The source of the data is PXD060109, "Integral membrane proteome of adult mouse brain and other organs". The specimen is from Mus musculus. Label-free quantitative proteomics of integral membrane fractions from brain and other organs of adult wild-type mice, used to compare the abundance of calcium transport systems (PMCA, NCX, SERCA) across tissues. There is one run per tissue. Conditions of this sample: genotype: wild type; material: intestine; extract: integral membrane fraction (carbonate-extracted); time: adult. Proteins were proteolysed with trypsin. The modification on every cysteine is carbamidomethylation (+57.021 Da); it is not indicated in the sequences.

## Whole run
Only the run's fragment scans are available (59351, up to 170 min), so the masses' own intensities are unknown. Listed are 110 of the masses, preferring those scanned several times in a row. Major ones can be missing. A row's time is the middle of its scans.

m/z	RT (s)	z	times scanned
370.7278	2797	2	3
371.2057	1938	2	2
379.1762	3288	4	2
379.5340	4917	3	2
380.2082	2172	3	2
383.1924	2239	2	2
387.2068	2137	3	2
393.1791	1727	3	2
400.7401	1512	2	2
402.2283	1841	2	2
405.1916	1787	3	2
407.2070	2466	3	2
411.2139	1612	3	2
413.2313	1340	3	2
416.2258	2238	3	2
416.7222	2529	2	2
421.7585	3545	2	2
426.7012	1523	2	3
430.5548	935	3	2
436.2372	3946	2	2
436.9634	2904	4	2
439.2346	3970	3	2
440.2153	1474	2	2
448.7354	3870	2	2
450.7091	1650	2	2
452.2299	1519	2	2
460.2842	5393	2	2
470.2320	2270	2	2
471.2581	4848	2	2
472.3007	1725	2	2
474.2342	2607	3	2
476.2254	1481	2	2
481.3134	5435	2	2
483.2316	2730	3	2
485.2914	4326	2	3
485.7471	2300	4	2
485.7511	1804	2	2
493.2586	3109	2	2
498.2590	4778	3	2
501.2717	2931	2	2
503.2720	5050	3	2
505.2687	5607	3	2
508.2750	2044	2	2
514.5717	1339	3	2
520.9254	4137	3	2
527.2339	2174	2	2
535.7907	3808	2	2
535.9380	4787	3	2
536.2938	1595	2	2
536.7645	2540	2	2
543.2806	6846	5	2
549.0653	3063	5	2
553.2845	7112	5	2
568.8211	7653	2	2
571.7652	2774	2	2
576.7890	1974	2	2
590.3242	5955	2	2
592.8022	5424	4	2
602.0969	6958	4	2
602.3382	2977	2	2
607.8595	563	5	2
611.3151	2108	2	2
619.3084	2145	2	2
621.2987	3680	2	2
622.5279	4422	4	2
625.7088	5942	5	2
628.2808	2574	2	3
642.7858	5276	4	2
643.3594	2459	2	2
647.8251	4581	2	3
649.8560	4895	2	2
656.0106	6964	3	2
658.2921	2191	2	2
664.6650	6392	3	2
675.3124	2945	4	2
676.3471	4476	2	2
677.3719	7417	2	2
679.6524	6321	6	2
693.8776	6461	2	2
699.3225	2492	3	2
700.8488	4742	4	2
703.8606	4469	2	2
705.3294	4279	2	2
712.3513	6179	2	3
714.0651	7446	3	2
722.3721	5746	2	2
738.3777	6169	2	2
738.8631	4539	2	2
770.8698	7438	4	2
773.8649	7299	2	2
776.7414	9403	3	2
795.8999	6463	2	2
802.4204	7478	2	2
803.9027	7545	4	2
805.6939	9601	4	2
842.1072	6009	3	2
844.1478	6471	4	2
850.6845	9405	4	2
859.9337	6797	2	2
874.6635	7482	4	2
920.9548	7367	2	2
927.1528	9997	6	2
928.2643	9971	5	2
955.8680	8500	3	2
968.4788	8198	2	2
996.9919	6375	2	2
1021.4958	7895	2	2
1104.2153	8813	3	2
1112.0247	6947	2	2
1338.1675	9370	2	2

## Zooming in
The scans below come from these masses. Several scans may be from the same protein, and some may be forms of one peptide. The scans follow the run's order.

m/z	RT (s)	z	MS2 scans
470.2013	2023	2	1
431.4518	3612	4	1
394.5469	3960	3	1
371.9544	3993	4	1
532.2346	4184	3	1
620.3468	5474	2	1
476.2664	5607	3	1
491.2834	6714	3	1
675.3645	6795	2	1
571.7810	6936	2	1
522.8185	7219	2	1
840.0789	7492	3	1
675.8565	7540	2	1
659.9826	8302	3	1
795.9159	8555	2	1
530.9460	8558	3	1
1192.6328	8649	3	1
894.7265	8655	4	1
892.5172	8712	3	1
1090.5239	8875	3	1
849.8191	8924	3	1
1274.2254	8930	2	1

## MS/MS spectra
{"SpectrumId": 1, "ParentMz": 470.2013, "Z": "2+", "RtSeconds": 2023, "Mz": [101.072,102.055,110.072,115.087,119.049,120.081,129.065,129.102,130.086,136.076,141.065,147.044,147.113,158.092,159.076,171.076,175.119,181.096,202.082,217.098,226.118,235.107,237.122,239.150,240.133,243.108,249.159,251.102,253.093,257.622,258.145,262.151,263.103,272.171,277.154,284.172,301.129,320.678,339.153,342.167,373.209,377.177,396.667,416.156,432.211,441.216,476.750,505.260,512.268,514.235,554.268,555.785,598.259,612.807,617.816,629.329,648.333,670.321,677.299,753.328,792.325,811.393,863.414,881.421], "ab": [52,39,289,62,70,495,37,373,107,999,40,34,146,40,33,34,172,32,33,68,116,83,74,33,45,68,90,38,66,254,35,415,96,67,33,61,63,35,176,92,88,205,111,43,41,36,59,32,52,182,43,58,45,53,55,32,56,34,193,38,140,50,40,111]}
What it could be: {"FDYHDSR": 0.99}
Source protein: Cytochrome P450 2J6 (Cyp2j6, O54750)
Peaks accounted for: 110.072 immonium H, 120.081 immonium F, 136.076 immonium Y, 158.092 y_1-NH3+, 175.119 y_1+, 235.107 a_2+, 253.093 int HD, 257.622 y_4++, 262.151 y_2+, 263.103 b_2+, 301.129 int YH, 339.153 y_5++, 377.177 y_3+, 396.667 y_6++, 416.156 int DYH, 514.235 y_4+, 677.299 y_5+, 792.325 y_6+

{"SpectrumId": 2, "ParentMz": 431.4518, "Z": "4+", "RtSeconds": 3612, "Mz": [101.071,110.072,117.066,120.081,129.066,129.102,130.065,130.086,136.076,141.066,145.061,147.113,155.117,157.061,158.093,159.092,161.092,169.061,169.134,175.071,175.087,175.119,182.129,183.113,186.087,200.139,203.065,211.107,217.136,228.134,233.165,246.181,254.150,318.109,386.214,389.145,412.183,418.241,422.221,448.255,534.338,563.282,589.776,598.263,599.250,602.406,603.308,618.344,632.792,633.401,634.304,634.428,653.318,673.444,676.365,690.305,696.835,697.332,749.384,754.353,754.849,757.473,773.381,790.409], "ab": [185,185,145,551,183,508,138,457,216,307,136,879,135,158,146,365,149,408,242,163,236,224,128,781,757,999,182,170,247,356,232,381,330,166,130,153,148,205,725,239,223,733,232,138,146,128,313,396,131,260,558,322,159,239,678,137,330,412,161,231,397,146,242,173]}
What it could be: {"AGSDSFRPGEWDDRK": 0.90}
Source protein: Protein lifeguard 3 (Tmbim1, Q8BJZ3)
Peaks accounted for: 101.071 a_2+, 120.081 immonium F, 129.066 b_2+, 129.102 y_1-H2O+, 130.086 y_1-NH3+, 147.113 y_1+, 159.092 immonium W, 418.241 y_3+, 653.318 y_10++, 696.835 y_11++, 697.332 y_11++ isotope, 754.353 y_12++, 754.849 y_12++ isotope

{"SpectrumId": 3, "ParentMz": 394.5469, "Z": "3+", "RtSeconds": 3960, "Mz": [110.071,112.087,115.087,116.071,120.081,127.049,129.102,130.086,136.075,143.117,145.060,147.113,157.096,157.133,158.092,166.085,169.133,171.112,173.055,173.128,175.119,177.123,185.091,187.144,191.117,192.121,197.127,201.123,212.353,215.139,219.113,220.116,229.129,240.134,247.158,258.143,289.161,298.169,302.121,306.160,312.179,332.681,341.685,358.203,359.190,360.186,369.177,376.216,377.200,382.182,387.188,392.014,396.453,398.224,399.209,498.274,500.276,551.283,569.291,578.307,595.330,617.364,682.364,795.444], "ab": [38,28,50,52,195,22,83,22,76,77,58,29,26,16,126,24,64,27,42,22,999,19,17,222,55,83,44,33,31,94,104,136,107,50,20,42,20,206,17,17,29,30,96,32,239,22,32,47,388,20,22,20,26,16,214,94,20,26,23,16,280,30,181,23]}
What it could be: {"N(+0.98)GLTLSPVSHR": 0.98}
Source protein: Cytochrome P450 2J6 (Cyp2j6, O54750)
Peaks accounted for: 110.071 immonium H, 112.087 immonium R-NH3, 143.117 int GL-CO, 145.060 a_2+, 157.096 int SP-CO, 158.092 y_1-NH3+, 169.133 int PV-CO, 171.112 int GL, 173.055 b_2+, 173.128 int LS-CO, 175.119 y_1+, 185.091 int SP, 187.144 int LT-CO, 197.127 int PV, 201.123 int LS, 215.139 int LT, 258.143 a_3+, 289.161 y_5-H2O++, 298.169 y_5++, 312.179 y_2+, 332.681 y_6-H2O++, 341.685 y_6++, 359.190 a_4+, 369.177 b_4-H2O+, 382.182 y_3-NH3+, 387.188 b_4+, 398.224 y_7++, 399.209 y_3+, 498.274 y_4+, 500.276 b_5+, 569.291 b_6-H2O+, 578.307 y_5-NH3+, 595.330 y_5+, 682.364 y_6+, 795.444 y_7+

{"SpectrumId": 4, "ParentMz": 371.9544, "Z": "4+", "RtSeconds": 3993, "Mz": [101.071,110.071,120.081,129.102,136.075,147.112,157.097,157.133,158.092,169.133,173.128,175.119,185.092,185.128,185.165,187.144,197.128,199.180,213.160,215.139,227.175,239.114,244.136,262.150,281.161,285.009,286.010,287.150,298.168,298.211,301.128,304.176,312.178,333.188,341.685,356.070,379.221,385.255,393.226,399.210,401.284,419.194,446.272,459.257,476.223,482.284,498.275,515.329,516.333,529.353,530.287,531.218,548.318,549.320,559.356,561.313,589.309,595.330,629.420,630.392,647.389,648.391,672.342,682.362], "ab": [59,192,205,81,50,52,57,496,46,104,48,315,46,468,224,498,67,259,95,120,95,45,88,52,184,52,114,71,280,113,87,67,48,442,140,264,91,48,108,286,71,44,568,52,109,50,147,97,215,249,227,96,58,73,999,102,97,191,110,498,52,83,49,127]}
Compared with scan 3, this peptide measures about 303.17 Da heavier. Shared peaks include that scan's y_1+, y_2+, y_3+, y_4+, y_5+, y_5++, y_6+ and y_6++. Shifted by that mass: that scan's b_2+ to 476.223 (b_4+ here).
What it could be: {"FRN(+0.98)GLTLSPVSHR": 0.95}
Source protein: Cytochrome P450 2J6 (Cyp2j6, O54750)
Peaks accounted for: 110.071 immonium H, 120.081 immonium F, 158.092 y_1-NH3+, 175.119 y_1+, 287.150 b_2-NH3+, 298.168 y_5++, 304.176 b_2+, 312.178 y_2+, 341.685 y_6++, 399.210 y_3+, 476.223 b_4+, 498.275 y_4+, 561.313 a_5+, 589.309 b_5+, 595.330 y_5+, 672.342 b_6-H2O+, 682.362 y_6+

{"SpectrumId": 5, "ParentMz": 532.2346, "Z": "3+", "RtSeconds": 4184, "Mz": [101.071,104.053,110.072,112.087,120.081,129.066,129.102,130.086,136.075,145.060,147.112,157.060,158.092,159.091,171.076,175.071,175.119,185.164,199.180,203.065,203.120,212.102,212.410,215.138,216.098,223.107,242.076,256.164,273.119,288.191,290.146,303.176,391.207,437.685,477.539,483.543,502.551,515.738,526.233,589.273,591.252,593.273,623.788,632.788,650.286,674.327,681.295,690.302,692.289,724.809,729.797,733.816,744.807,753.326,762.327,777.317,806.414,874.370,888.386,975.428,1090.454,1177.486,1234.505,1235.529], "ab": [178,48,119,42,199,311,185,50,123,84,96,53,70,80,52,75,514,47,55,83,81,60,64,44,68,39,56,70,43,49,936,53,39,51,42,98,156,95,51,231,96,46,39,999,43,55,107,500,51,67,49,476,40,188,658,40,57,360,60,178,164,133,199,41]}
Against scan 2, this peptide measures about 128.10 Da lighter. Recurring here: that scan's b_2+. Shifted by that mass, divided by the ion's charge: scan 2's y_3+ to 290.146 (y_2+ here), y_10++ to 589.273 (y_9++ here), y_11++ to 632.788 (y_10++ here), y_12++ to 690.302 (y_11++ here).
What it could be: {"AGSDSFRPGEWDDR": 0.99}
Source protein: Protein lifeguard 3 (Tmbim1, Q8BJZ3)
Peaks accounted for: 101.071 a_2+, 112.087 immonium R-NH3, 120.081 immonium F, 129.066 b_2+, 145.060 int GS, 158.092 y_1-NH3+, 159.091 immonium W, 175.071 int SD-CO, 175.119 y_1+, 203.065 int SD, 216.098 b_3+, 273.119 y_2-NH3+, 290.146 y_2+, 391.207 int SFR, 437.685 y_7++, 515.738 y_8++, 526.233 precursor-H2O+++, 589.273 y_9++, 591.252 y_4+, 623.788 y_10-H2O++, 632.788 y_10++, 681.295 y_11-H2O++, 690.302 y_11++, 724.809 y_12-H2O++, 733.816 y_12++, 753.326 y_13-H2O++, 762.327 y_13++, 777.317 y_6+, 874.370 y_7+

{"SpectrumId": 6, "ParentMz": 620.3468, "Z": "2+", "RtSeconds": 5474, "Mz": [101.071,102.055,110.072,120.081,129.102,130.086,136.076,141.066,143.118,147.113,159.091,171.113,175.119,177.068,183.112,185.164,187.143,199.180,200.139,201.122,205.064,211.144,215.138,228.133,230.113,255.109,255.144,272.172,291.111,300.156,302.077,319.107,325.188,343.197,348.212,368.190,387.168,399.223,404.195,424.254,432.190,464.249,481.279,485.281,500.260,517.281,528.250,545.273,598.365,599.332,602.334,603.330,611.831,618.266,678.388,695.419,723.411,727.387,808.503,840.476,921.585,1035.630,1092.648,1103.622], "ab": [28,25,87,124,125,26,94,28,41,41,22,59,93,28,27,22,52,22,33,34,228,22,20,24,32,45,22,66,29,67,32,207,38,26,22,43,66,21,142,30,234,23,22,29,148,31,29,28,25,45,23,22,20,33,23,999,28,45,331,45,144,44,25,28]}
What it could be: {"M(+15.99)GNIIPLNVPR": 0.99}
Source protein: Cytochrome P450 2J6 (Cyp2j6, O54750)
Peaks accounted for: 141.066 b_2-CH4SO+, 175.119 y_1+, 177.068 a_2+, 200.139 int NI-CO, 205.064 b_2+, 211.144 int IP, 228.133 int NI, 255.109 b_3-CH4SO+, 255.144 y_2-NH3+, 272.172 y_2+, 291.111 a_3+, 302.077 b_3-NH3+, 319.107 b_3+, 325.188 int PLN, 348.212 y_6++, 368.190 b_4-CH4SO+, 404.195 a_4+, 424.254 int PLNV, 432.190 b_4+, 481.279 b_5-CH4SO+, 485.281 y_4+, 517.281 a_5+, 528.250 b_5-NH3+, 545.273 b_5+, 598.365 y_5+, 611.831 precursor-NH3++, 678.388 y_6-NH3+, 695.419 y_6+, 808.503 y_7+, 921.585 y_8+, 1035.630 y_9+, 1092.648 y_10+

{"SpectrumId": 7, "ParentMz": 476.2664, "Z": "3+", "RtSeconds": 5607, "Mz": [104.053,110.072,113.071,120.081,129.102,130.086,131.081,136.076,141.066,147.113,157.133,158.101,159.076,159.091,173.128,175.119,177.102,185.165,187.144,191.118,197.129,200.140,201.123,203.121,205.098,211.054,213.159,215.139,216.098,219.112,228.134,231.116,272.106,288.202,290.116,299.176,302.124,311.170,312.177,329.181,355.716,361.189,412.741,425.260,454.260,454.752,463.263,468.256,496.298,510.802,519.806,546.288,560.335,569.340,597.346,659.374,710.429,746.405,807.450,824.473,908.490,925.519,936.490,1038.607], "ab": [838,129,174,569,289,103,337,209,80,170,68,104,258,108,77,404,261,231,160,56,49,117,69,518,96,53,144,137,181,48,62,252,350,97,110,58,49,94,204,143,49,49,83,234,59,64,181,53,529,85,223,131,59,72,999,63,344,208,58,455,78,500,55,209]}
What it could be: {"GTMVLTNLTALHR": 0.99}
Source protein: Cytochrome P450 2J6 (Cyp2j6, O54750)
Peaks accounted for: 104.053 immonium M, 110.072 immonium H, 131.081 a_2+, 141.066 b_2-H2O+, 159.076 b_2+, 175.119 y_1+, 185.165 int VL-CO, 187.144 int LT-CO, 197.129 int LT-H2O, 200.140 int NL-CO, 203.121 int MV-CO, 213.159 int VL, 215.139 int LT, 216.098 int TN, 228.134 int NL, 231.116 int MV, 272.106 b_3-H2O+, 290.116 b_3+, 299.176 y_5++, 311.170 int LTN-H2O, 312.177 y_2+, 329.181 int LTN, 355.716 y_6++, 412.741 y_7++, 425.260 y_3+, 454.260 y_8-H2O++, 454.752 y_8-NH3++, 463.263 y_8++, 496.298 y_4+, 510.802 y_9-H2O++, 519.806 y_9++, 560.335 y_10-H2O++, 569.340 y_10++, 597.346 y_5+, 710.429 y_6+, 807.450 y_7-NH3+, 824.473 y_7+, 908.490 y_8-NH3+, 925.519 y_8+, 1038.607 y_9+

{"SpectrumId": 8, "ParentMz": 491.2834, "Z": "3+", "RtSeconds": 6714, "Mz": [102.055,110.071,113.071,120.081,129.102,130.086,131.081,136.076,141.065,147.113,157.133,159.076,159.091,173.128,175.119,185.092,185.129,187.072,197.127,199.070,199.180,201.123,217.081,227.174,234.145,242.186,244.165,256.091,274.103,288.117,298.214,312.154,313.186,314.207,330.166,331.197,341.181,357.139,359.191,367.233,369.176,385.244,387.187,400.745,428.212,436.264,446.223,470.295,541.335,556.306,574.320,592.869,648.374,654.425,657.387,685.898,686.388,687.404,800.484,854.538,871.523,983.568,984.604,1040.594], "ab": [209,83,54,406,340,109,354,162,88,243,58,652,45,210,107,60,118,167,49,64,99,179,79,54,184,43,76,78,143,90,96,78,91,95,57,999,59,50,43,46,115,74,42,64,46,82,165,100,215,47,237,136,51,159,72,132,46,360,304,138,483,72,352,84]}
What it could be: {"TGESILALLKDPSK": 0.99}
Source protein: Dol-P-Man:Man(5)GlcNAc(2)-PP-Dol alpha-1,3-mannosyltransferase (Alg3, Q8K2A8)
Peaks accounted for: 102.055 immonium E, 129.102 y_1-H2O+, 130.086 y_1-NH3+, 131.081 a_2+, 141.065 b_2-H2O+, 147.113 y_1+, 157.133 int LA-CO, 159.076 b_2+, 173.128 int SI-CO, 185.092 int PS, 185.129 int LA, 187.072 int GE, 199.070 int ES-H2O, 199.180 int IL-CO, 201.123 int SI, 217.081 int ES, 227.174 int IL, 234.145 y_2+, 242.186 int LK, 256.091 int GES-H2O, 274.103 int GES, 288.117 b_3+, 298.214 int ILA, 312.154 int ESI-H2O, 313.186 y_3-H2O+, 314.207 int SIL, 330.166 int ESI, 331.197 y_3+, 341.181 int KDP, 357.139 b_4-H2O+, 385.244 int SILA, 387.187 int GESI, 400.745 y_7++, 428.212 y_4-H2O+, 436.264 y_8++, 446.223 y_4+, 470.295 int LLKD, 556.306 y_5-H2O+, 574.320 y_5+, 592.869 y_11++, 648.374 y_12-H2O++, 657.387 y_12++, 685.898 y_13++, 687.404 y_6+, 800.484 y_7+, 871.523 y_8+, 984.604 y_9+

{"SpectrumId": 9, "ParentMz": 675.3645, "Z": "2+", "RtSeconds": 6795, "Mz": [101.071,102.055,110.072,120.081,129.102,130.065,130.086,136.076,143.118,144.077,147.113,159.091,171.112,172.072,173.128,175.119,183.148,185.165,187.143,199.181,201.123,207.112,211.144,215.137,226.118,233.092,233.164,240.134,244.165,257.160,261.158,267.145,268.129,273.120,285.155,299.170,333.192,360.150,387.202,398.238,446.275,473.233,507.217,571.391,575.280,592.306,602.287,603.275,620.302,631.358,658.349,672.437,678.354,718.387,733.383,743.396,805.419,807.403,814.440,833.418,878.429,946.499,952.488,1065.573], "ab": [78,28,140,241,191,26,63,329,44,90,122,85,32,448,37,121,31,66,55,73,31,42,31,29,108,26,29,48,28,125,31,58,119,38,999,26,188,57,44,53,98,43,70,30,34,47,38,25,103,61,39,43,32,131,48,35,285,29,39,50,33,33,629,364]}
What it could be: {"NGLIFSSGQIWK": 0.99}
Source protein: Cytochrome P450 2J6 (Cyp2j6, O54750)
Peaks accounted for: 101.071 immonium Q, 120.081 immonium F, 129.102 y_1-H2O+, 130.086 y_1-NH3+, 143.118 int GL-CO, 144.077 a_2+, 147.113 y_1+, 159.091 immonium W, 171.112 int GL, 172.072 b_2+, 233.164 int IF-CO, 257.160 a_3+, 261.158 int IF, 267.145 b_3-H2O+, 268.129 b_3-NH3+, 273.120 int SGQ, 285.155 b_3+, 299.170 int GQI, 333.192 y_2+, 360.150 int SSGQ, 398.238 b_4+, 446.275 y_3+, 631.358 y_5+, 718.387 y_6+, 805.419 y_7+, 952.488 y_8+, 1065.573 y_9+

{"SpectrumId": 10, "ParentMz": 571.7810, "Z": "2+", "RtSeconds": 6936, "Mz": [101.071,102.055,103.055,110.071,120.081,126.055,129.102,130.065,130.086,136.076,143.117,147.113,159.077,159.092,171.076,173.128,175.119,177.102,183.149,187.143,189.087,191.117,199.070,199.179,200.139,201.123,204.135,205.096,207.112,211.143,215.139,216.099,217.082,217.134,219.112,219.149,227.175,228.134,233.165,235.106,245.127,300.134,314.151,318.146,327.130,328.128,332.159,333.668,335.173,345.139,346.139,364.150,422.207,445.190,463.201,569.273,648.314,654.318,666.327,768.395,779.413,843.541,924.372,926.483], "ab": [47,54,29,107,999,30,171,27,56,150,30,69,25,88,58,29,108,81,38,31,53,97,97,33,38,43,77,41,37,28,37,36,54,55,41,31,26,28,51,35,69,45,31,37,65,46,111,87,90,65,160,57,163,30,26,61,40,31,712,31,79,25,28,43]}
What it could be: {"ESFLPFSMGK": 0.99}
Source protein: Cytochrome P450 2J6 (Cyp2j6, O54750) (or a close relative)
Peaks accounted for: 102.055 a_1+, 120.081 immonium F, 129.102 y_1-H2O+, 130.086 y_1-NH3+, 147.113 y_1+, 183.149 int LP-CO, 189.087 a_2+, 199.070 b_2-H2O+, 204.135 y_2+, 207.112 int SF-CO, 211.143 int LP, 217.082 b_2+, 217.134 int PF-CO, 235.106 int SF, 245.127 int PF, 314.151 int PFS-H2O, 318.146 y_3-NH3+, 332.159 int PFS, 333.668 y_6++, 335.173 y_3+, 346.139 b_3-H2O+, 364.150 b_3+, 422.207 y_4+, 463.201 int PFSM, 569.273 y_5+, 648.314 y_6-H2O+, 666.327 y_6+, 779.413 y_7+, 926.483 y_8+

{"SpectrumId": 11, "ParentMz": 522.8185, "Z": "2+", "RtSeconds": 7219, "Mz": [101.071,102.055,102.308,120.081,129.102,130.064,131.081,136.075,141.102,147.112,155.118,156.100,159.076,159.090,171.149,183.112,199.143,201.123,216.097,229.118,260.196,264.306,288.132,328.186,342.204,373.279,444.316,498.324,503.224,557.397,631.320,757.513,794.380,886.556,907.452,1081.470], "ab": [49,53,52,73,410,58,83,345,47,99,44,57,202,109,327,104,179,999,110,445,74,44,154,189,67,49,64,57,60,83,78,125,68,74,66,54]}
Compared with scan 8, this peptide measures about 427.21 Da lighter. Recurring here: that scan's b_2+ and y_1+. Shifted by that mass: that scan's y_6+ to 260.196 (y_2+ here), y_7+ to 373.279 (y_3+ here), y_8+ to 444.316 (y_4+ here), y_9+ to 557.397 (y_5+ here).
What it could be: {"TGESILALLK": 0.99}
Source protein: Dol-P-Man:Man(5)GlcNAc(2)-PP-Dol alpha-1,3-mannosyltransferase (Alg3, Q8K2A8)
Peaks accounted for: 102.055 immonium E, 129.102 y_1-H2O+, 131.081 a_2+, 147.112 y_1+, 159.076 b_2+, 260.196 y_2+, 373.279 y_3+, 444.316 y_4+, 557.397 y_5+, 757.513 y_7+, 886.556 y_8+

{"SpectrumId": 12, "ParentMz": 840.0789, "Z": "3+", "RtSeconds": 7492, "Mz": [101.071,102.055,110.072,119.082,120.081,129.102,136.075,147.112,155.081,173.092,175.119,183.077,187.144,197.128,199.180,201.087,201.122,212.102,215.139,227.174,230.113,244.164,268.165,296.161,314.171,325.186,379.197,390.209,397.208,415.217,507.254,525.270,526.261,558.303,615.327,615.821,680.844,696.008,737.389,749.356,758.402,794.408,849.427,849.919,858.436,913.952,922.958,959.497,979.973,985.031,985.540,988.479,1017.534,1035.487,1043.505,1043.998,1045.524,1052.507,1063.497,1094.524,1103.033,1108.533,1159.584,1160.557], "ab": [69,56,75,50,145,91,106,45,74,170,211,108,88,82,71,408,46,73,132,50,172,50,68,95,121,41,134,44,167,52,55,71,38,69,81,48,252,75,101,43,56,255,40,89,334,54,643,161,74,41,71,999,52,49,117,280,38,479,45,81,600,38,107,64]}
What it could be: {"EALTQMEQNIMNRPLSVMQER": 0.99}
Source protein: Cytochrome P450 2J6 (Cyp2j6, O54750)
Peaks accounted for: 101.071 immonium Q, 102.055 a_1+, 173.092 a_2+, 175.119 y_1+, 183.077 b_2-H2O+, 187.144 int LT-CO, 197.128 int LT-H2O, 201.087 b_2+, 201.122 int LS, 212.102 int TQ-H2O, 215.139 int LT, 230.113 int TQ, 296.161 b_3-H2O+, 314.171 b_3+, 397.208 b_4-H2O+, 415.217 b_4+, 525.270 b_5-H2O+, 558.303 y_9++, 615.327 y_10++, 680.844 y_11++, 737.389 y_12++, 749.356 y_6+, 794.408 y_13++, 849.427 y_14-H2O++, 849.919 y_14-NH3++, 858.436 y_14++, 913.952 y_15-H2O++, 922.958 y_15++, 959.497 y_8+, 979.973 y_16-NH3++, 988.479 y_16++, 1035.487 b_18-NH3++, 1043.505 y_17-H2O++, 1043.998 b_18++, 1052.507 y_17++, 1094.524 y_18-NH3++, 1103.033 y_18++

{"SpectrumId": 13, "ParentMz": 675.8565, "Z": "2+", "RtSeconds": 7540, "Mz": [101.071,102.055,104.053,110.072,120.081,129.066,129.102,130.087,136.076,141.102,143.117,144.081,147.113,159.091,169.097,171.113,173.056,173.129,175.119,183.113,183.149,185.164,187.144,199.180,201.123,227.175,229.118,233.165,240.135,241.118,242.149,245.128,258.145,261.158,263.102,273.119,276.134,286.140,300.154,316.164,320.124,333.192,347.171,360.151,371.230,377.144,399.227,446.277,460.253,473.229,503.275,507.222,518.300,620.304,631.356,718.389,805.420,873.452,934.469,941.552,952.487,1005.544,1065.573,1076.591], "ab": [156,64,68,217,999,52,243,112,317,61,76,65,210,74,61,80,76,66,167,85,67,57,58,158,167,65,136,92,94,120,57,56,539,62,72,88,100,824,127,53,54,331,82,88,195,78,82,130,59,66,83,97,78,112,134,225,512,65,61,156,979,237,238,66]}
Compared with scan 9, this peptide measures about 0.98 Da heavier. The peaks in common include scan 9's y_1+, y_2+, y_3+, y_5+, y_6+, y_7+, y_8+ and y_9+. Shifted by that mass: scan 9's b_2+ to 173.056, b_3+ to 286.140, b_4+ to 399.227.
What it could be: {"N(+0.98)GLIFSSGQIWK": 0.98}
Source protein: Cytochrome P450 2J6 (Cyp2j6, O54750)
Peaks accounted for: 101.071 immonium Q, 120.081 immonium F, 129.102 y_1-H2O+, 130.087 y_1-NH3+, 143.117 int GL-CO, 147.113 y_1+, 159.091 immonium W, 171.113 int GL, 173.056 b_2+, 199.180 int LI-CO, 227.175 int LI, 233.165 int IF-CO, 242.149 int QI, 258.145 a_3+, 261.158 int IF, 273.119 int SGQ, 286.140 b_3+, 316.164 y_2-NH3+, 333.192 y_2+, 360.151 int SSGQ, 371.230 a_4+, 399.227 b_4+, 446.277 y_3+, 631.356 y_5+, 718.389 y_6+, 805.420 y_7+, 952.487 y_8+, 1065.573 y_9+

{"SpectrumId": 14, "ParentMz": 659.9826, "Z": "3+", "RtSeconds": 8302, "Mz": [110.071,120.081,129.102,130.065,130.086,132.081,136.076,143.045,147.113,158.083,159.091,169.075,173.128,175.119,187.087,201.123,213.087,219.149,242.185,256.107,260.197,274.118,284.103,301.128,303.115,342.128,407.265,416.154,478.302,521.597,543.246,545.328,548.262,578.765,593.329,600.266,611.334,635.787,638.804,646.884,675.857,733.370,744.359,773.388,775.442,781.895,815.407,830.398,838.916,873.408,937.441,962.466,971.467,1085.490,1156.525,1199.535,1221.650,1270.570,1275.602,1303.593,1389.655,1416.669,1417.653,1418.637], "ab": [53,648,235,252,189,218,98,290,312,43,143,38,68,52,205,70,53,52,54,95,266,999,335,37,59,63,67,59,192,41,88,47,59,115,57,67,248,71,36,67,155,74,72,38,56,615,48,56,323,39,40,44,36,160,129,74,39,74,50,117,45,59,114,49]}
What it could be: {"DWNPDEPRDFIDAFLK": 0.99}
Source protein: Cytochrome P450 2J6 (Cyp2j6, O54750)
Peaks accounted for: 120.081 immonium F, 129.102 y_1-H2O+, 130.086 y_1-NH3+, 147.113 y_1+, 159.091 immonium W, 213.087 int PD, 242.185 y_2-H2O+, 260.197 y_2+, 274.118 a_2+, 284.103 b_2-H2O+, 301.128 int WN, 342.128 int PDE, 407.265 y_3+, 416.154 b_3+, 478.302 y_4+, 521.597 y_13+++, 593.329 y_5+, 611.334 y_10++, 675.857 y_11++, 733.370 y_12++, 773.388 y_13-NH3++, 781.895 y_13++, 830.398 y_14-NH3++, 838.916 y_14++

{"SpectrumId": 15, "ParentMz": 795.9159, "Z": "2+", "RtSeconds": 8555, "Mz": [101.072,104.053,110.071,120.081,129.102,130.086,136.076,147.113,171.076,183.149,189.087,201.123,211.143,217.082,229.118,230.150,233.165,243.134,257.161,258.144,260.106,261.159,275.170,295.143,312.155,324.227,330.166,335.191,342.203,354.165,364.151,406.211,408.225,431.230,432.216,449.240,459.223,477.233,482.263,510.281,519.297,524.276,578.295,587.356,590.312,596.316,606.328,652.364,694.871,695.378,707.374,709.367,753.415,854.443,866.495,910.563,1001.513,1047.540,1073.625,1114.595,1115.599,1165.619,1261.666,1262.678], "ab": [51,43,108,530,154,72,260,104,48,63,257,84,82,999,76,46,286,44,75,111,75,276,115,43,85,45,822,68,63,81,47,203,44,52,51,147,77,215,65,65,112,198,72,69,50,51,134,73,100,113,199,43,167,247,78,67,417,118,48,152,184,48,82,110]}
What it could be: {"SELFIFFTSLMQK": 0.99}
Source protein: Cytochrome P450 2J6 (Cyp2j6, O54750)
Peaks accounted for: 101.072 immonium Q, 104.053 immonium M, 120.081 immonium F, 129.102 y_1-H2O+, 130.086 y_1-NH3+, 147.113 y_1+, 189.087 a_2+, 201.123 int SL, 217.082 b_2+, 233.165 int LF-CO, 243.134 int EL, 257.161 y_2-H2O+, 258.144 y_2-NH3+, 260.106 int MQ, 261.159 int LF, 275.170 y_2+, 295.143 int FF, 312.155 b_3-H2O+, 330.166 b_3+, 406.211 y_3+, 408.225 int FIF, 449.240 a_4+, 459.223 b_4-H2O+, 477.233 b_4+, 519.297 y_4+, 590.312 b_5+, 606.328 y_5+, 707.374 y_6+, 854.443 y_7+, 1001.513 y_8+, 1114.595 y_9+, 1115.599 y_9+ isotope, 1261.666 y_10+, 1262.678 y_10+ isotope
Probably mixed in: KTFPLPLLYFGNQITGLFSTK (3+, m/z 795.78): 230.150 b_2+, 335.191 y_3+, 482.263 y_4+, 587.356 b_5+, 652.364 y_6+, 753.415 y_7+, 866.495 y_8+, 1165.619 y_11+

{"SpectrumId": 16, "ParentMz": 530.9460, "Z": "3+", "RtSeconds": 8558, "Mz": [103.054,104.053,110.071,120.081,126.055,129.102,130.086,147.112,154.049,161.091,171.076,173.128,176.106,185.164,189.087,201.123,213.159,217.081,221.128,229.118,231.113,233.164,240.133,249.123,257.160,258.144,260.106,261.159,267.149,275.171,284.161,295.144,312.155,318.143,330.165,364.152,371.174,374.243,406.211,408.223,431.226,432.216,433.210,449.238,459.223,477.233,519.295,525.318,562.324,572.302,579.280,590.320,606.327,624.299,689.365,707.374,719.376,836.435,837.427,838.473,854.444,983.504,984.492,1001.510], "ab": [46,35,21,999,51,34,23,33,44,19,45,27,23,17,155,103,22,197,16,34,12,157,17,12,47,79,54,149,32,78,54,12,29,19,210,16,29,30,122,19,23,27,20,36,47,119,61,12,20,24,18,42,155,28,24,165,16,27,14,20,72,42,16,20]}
Same neutral mass as scan 15, at another charge and at about the same time. The peaks in common include scan 15's y_1+, y_2+, y_3+, y_4+, y_5+, y_6+, y_7+ and y_8+.
What it could be: {"SELFIFFTSLMQK": 0.99}
Source protein: Cytochrome P450 2J6 (Cyp2j6, O54750)
Peaks accounted for: 104.053 immonium M, 120.081 immonium F, 129.102 y_1-H2O+, 130.086 y_1-NH3+, 147.112 y_1+, 173.128 int SL-CO, 189.087 a_2+, 201.123 int SL, 217.081 b_2+, 221.128 int FT-CO, 231.113 int FT-H2O, 233.164 int LF-CO, 249.123 int FT, 257.160 y_2-H2O+, 258.144 y_2-NH3+, 260.106 int MQ, 261.159 int LF, 267.149 int FF-CO, 275.171 y_2+, 295.144 int FF, 312.155 b_3-H2O+, 330.165 b_3+, 374.243 int LFI, 406.211 y_3+, 433.210 int TSLM, 449.238 a_4+, 459.223 b_4-H2O+, 477.233 b_4+, 519.295 y_4+, 562.324 a_5+, 572.302 b_5-H2O+, 590.320 b_5+, 606.327 y_5+, 689.365 y_6-H2O+, 707.374 y_6+, 719.376 b_6-H2O+, 836.435 y_7-H2O+, 854.444 y_7+, 983.504 y_8-H2O+, 984.492 y_8-NH3+, 1001.510 y_8+

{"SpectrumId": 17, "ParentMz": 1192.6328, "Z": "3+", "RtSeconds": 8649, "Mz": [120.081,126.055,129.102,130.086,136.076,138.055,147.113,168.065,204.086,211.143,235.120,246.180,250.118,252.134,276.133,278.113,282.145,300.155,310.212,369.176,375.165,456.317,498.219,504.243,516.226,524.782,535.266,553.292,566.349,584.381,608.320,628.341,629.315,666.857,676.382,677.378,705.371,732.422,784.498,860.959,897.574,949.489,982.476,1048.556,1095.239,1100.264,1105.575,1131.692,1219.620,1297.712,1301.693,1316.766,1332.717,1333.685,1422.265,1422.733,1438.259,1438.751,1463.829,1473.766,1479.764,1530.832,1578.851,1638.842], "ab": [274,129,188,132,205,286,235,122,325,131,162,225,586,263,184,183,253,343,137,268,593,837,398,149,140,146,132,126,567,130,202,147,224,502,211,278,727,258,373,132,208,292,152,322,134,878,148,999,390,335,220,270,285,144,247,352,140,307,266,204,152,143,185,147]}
What it could be: {"NYPPGPWGLPFVGNIFQLDFGQPHLSIQPLVK": 0.90}
Source protein: Cytochrome P450 2J6 (Cyp2j6, O54750)
Peaks accounted for: 120.081 immonium F, 129.102 y_1-H2O+, 130.086 y_1-NH3+, 136.076 immonium Y, 147.113 y_1+, 246.180 y_2+, 250.118 a_2+, 252.134 int PPG, 278.113 b_2+, 310.212 int PLV, 375.165 b_3+, 456.317 y_4+, 504.243 int FQLD, 535.266 int PPGPW, 566.349 y_10++, 584.381 y_5+, 608.320 int PGPWGL, 628.341 int PFVGNI, 732.422 y_13++, 784.498 y_7+, 897.574 y_8+, 982.476 b_9+, 1100.264 y_30+++, 1131.692 y_10+, 1297.712 y_23++, 1316.766 y_12+, 1463.829 y_13+, 1578.851 y_14+

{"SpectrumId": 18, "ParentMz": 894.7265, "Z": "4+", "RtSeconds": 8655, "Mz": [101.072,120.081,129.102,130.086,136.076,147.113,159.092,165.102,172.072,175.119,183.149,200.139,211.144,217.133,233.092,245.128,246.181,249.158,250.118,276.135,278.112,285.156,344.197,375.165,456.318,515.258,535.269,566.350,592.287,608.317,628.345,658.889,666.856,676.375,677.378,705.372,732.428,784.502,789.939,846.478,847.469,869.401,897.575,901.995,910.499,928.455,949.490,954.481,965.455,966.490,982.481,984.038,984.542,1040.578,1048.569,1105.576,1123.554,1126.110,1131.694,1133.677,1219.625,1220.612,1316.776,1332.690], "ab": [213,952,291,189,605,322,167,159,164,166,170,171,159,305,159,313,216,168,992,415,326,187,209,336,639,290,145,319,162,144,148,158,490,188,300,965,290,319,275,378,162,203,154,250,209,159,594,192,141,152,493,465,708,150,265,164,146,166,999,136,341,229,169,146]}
Same neutral mass as scan 17, in a different charge state and at about the same time. Shared peaks include that scan's y_2+, y_4+, y_7+, y_8+, y_10+, y_10++, y_12+ and y_13++.
What it could be: {"NYPPGPWGLPFVGNIFQLDFGQPHLSIQPLVK": 0.99}
Source protein: Cytochrome P450 2J6 (Cyp2j6, O54750)
Peaks accounted for: 101.072 immonium Q, 120.081 immonium F, 129.102 y_1-H2O+, 130.086 y_1-NH3+, 136.076 immonium Y, 147.113 y_1+, 159.092 immonium W, 172.072 int GN, 183.149 int LP-CO, 211.144 int LP, 217.133 int PF-CO, 245.128 int PF, 246.181 y_2+, 250.118 a_2+, 276.135 int FQ, 278.112 b_2+, 285.156 int GNI, 344.197 int PFV, 375.165 b_3+, 456.318 y_4+, 515.258 int PFVGN, 535.269 int PPGPW, 566.350 y_10++, 592.287 int PPGPWG, 608.317 int PGPWGL, 628.345 int PFVGNI, 658.889 y_12++, 676.375 int PHLSIQ, 732.428 y_13++, 784.502 y_7+, 789.939 y_14++, 846.478 y_15++, 869.401 b_8+, 897.575 y_8+, 901.995 y_16-NH3++, 910.499 y_16++, 954.481 a_9+, 965.455 b_9-NH3+, 982.481 b_9+, 984.038 y_17++, 984.542 y_17++ isotope, 1040.578 y_18++, 1126.110 y_20++, 1131.694 y_10+, 1316.776 y_12+

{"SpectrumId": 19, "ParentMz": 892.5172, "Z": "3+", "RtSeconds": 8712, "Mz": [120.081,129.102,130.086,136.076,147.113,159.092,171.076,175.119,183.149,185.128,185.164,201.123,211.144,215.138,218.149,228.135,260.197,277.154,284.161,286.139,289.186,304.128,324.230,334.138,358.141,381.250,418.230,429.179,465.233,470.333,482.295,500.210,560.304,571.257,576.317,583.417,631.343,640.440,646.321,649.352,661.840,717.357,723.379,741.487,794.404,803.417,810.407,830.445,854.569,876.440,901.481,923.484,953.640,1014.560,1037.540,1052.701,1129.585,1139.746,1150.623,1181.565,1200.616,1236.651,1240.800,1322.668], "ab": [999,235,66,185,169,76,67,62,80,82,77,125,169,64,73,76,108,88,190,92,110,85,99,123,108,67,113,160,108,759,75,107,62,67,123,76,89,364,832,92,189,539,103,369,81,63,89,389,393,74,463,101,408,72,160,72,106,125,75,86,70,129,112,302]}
What it could be: {"KYGNIFSLNLGDITSVVITGLPLIK": 0.99}
Source protein: Cytochrome P450 2J6 (Cyp2j6, O54750)
Peaks accounted for: 120.081 immonium F, 129.102 y_1-H2O+, 130.086 y_1-NH3+, 136.076 immonium Y, 147.113 y_1+, 183.149 int LP-CO, 201.123 int SL, 211.144 int LP, 215.138 int IT, 228.135 int NI, 260.197 y_2+, 286.139 int LGD, 324.230 int LPL, 381.250 int GLPL, 470.333 y_4+, 576.317 b_5+, 583.417 y_5+, 640.440 y_6+, 661.840 b_12++, 723.379 b_6+, 741.487 y_7+, 803.417 b_15-H2O++, 810.407 b_7+, 854.569 y_8+, 953.640 y_9+, 1037.540 b_9+, 1052.701 y_10+, 1139.746 y_11+, 1150.623 b_10+, 1240.800 y_12+, 1322.668 b_12+
Probably mixed in: TSLYLASSASAEFFADIALAPMEAAK (3+, m/z 892.45): 218.149 y_2+, 289.186 y_3+, 418.230 y_4+, 465.233 b_4+, 646.321 y_6+, 649.352 b_6+, 717.357 y_7+, 830.445 y_8+, 901.481 y_9+, 1014.560 y_10+, 1129.585 y_11+, 1181.565 b_12+

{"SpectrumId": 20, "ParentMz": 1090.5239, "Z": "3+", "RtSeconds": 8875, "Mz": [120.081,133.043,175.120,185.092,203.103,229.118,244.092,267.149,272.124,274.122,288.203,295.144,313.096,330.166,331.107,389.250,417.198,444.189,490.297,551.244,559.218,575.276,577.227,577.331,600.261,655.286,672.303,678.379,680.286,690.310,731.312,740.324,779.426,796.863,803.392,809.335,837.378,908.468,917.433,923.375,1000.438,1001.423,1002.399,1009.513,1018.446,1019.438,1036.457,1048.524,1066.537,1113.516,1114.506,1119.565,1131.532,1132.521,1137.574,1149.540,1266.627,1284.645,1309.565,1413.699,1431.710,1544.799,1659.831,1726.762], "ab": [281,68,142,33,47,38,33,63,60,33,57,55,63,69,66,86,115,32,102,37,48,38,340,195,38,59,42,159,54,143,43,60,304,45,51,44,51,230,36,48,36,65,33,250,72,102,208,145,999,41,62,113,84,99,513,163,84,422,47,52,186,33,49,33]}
What it could be: {"TTSFNEENLICSTLDLFFAGTETTSTTLR": 0.99}
Source protein: Cytochrome P450 2J6 (Cyp2j6, O54750)
Peaks accounted for: 120.081 immonium F, 133.043 immonium C(cam), 175.120 y_1+, 185.092 b_2-H2O+, 203.103 b_2+, 229.118 int LD, 244.092 int NE, 267.149 int FF-CO, 272.124 b_3-H2O+, 274.122 int IC, 288.203 y_2+, 295.144 int FF, 330.166 int TLD, 389.250 y_3+, 417.198 int STLD, 490.297 y_4+, 551.244 b_5+, 577.331 y_5+, 678.379 y_6+, 680.286 b_6+, 779.426 y_7+, 809.335 b_7+, 908.468 y_8+, 923.375 b_8+, 1009.513 y_9+, 1018.446 b_9-H2O+, 1019.438 b_9-NH3+, 1036.457 b_9+, 1048.524 y_10-H2O+, 1066.537 y_10+, 1119.565 y_11-H2O+, 1131.532 b_10-H2O+, 1132.521 b_10-NH3+, 1137.574 y_11+, 1149.540 b_10+, 1266.627 y_12-H2O+, 1284.645 y_12+, 1309.565 b_11+, 1413.699 y_13-H2O+, 1431.710 y_13+, 1544.799 y_14+, 1659.831 y_15+

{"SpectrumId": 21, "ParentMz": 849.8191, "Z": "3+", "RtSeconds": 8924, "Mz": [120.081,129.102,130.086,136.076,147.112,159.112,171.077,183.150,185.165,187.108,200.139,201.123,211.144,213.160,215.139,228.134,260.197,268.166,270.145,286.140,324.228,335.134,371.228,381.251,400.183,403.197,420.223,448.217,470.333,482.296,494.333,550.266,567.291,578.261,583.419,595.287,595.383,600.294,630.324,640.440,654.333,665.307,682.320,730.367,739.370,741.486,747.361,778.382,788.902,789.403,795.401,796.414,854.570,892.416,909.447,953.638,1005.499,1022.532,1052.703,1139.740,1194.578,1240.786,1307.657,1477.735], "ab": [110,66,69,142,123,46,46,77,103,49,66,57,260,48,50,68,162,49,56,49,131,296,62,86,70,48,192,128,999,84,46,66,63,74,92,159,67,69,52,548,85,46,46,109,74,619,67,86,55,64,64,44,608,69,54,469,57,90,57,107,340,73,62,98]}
Against scan 19, the neutral mass is about 128.09 Da lighter. Shared peaks include that scan's y_5+, y_6+, y_7+, y_8+, y_9+, y_10+, y_11+ and y_12+. Shifted by that mass: that scan's b_5+ to 448.217 (b_4+ here), b_6+ to 595.287 (b_5+ here), b_7+ to 682.320 (b_6+ here), b_9+ to 909.447 (b_8+ here), b_10+ to 1022.532 (b_9+ here).
What it could be: {"YGNIFSLNLGDITSVVITGLPLIK": 0.99}
Source protein: Cytochrome P450 2J6 (Cyp2j6, O54750)
Peaks accounted for: 120.081 immonium F, 129.102 y_1-H2O+, 130.086 y_1-NH3+, 136.076 immonium Y, 147.112 y_1+, 159.112 int SV-CO, 183.150 int LP-CO, 185.165 int VI-CO, 187.108 int SV, 200.139 int NI-CO, 201.123 int SL, 211.144 int LP, 213.160 int VI, 215.139 int IT, 228.134 int NI, 260.197 y_2+, 268.166 int GLP, 286.140 int LGD, 324.228 int LPL, 335.134 b_3+, 371.228 int VITG, 381.251 int GLPL, 400.183 int NLGD, 420.223 a_4+, 448.217 b_4+, 470.333 y_4+, 567.291 a_5+, 578.261 b_5-NH3+, 583.419 y_5+, 595.287 b_5+, 640.440 y_6+, 682.320 b_6+, 741.486 y_7+, 778.382 b_7-NH3+, 795.401 b_7+, 854.570 y_8+, 892.416 b_8-NH3+, 909.447 b_8+, 953.638 y_9+, 1005.499 b_9-NH3+, 1022.532 b_9+, 1052.703 y_10+, 1139.740 y_11+, 1194.578 b_11+, 1240.786 y_12+, 1307.657 b_12+, 1477.735 b_14-H2O+

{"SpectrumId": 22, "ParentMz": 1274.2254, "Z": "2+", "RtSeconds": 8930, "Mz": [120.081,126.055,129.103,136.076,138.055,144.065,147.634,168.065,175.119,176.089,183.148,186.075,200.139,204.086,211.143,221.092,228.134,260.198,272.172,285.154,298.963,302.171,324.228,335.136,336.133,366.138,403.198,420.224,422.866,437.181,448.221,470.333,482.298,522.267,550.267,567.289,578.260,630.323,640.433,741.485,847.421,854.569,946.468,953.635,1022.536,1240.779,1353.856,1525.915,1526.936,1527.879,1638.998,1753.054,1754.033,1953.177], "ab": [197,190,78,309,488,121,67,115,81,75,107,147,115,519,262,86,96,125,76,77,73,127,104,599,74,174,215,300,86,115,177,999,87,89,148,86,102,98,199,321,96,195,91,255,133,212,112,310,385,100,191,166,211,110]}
The same neutral mass as scan 21, at another charge and at about the same time. The peaks in common include scan 21's b_9+, y_2+, y_4+, y_6+, y_7+, y_8+, y_9+ and y_12+.
What it could be: {"YGNIFSLNLGDITSVVITGLPLIK": 0.99}
Source protein: Cytochrome P450 2J6 (Cyp2j6, O54750)
Peaks accounted for: 120.081 immonium F, 129.103 y_1-H2O+, 136.076 immonium Y, 183.148 int LP-CO, 200.139 int NI-CO, 211.143 int LP, 221.092 b_2+, 228.134 int NI, 260.198 y_2+, 285.154 int GNI, 302.171 int ITS, 324.228 int LPL, 335.136 b_3+, 420.224 a_4+, 448.221 b_4+, 470.333 y_4+, 578.260 b_5-NH3+, 640.433 y_6+, 741.485 y_7+, 854.569 y_8+, 953.635 y_9+, 1022.536 b_9+, 1240.779 y_12+, 1353.856 y_13+, 1525.915 y_15+, 1638.998 y_16+, 1753.054 y_17+, 1953.177 y_19+

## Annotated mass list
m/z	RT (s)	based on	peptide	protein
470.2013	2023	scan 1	FDYHDSR	Cyp2j6
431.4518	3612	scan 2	AGSDSFRPGEWDDRK	Tmbim1
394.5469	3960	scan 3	N(+0.98)GLTLSPVSHR	Cyp2j6
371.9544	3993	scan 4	FRN(+0.98)GLTLSPVSHR	Cyp2j6
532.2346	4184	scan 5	AGSDSFRPGEWDDR	Tmbim1
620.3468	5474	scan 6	M(+15.99)GNIIPLNVPR	Cyp2j6
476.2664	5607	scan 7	GTMVLTNLTALHR	Cyp2j6
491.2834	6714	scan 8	TGESILALLKDPSK	Alg3
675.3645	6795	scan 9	NGLIFSSGQIWK	Cyp2j6
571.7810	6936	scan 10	ESFLPFSMGK	Cyp2j6 (or a close relative)
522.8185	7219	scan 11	TGESILALLK	Alg3
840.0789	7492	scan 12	EALTQMEQNIMNRPLSVMQER	Cyp2j6
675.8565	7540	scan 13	N(+0.98)GLIFSSGQIWK	Cyp2j6
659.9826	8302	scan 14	DWNPDEPRDFIDAFLK	Cyp2j6
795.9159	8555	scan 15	SELFIFFTSLMQK	Cyp2j6
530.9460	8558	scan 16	SELFIFFTSLMQK	Cyp2j6
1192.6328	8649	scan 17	NYPPGPWGLPFVGNIFQLDFGQPHLSIQPLVK	Cyp2j6
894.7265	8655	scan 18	NYPPGPWGLPFVGNIFQLDFGQPHLSIQPLVK	Cyp2j6
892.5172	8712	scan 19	KYGNIFSLNLGDITSVVITGLPLIK	Cyp2j6
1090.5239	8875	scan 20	TTSFNEENLICSTLDLFFAGTETTSTTLR	Cyp2j6
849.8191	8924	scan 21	YGNIFSLNLGDITSVVITGLPLIK	Cyp2j6
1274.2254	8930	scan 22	YGNIFSLNLGDITSVVITGLPLIK	Cyp2j6

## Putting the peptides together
- Scans 1, 3, 4, 6, 7, 9, 10, 12, 13, 14, 15, 16, 17, 18, 19, 20, 21 and 22: 14 peptides of Cytochrome P450 2J6 (Cyp2j6, O54750). These scans cover residues 42-119, 124-135, 201-207, 268-283, 292-320, 371-381, 397-409, 435-444, 455-467 and 482-494 of its 501 residues. 1 of the peptides could also come from a close relative.
- Scans 2 and 5: 2 peptides of Protein lifeguard 3 (Tmbim1, Q8BJZ3). These scans cover residues 77-91 of its 309 residues.
- Scans 8 and 11: 2 peptides of Dol-P-Man:Man(5)GlcNAc(2)-PP-Dol alpha-1,3-mannosyltransferase (Alg3, Q8K2A8). These scans cover residues 312-325 of its 438 residues.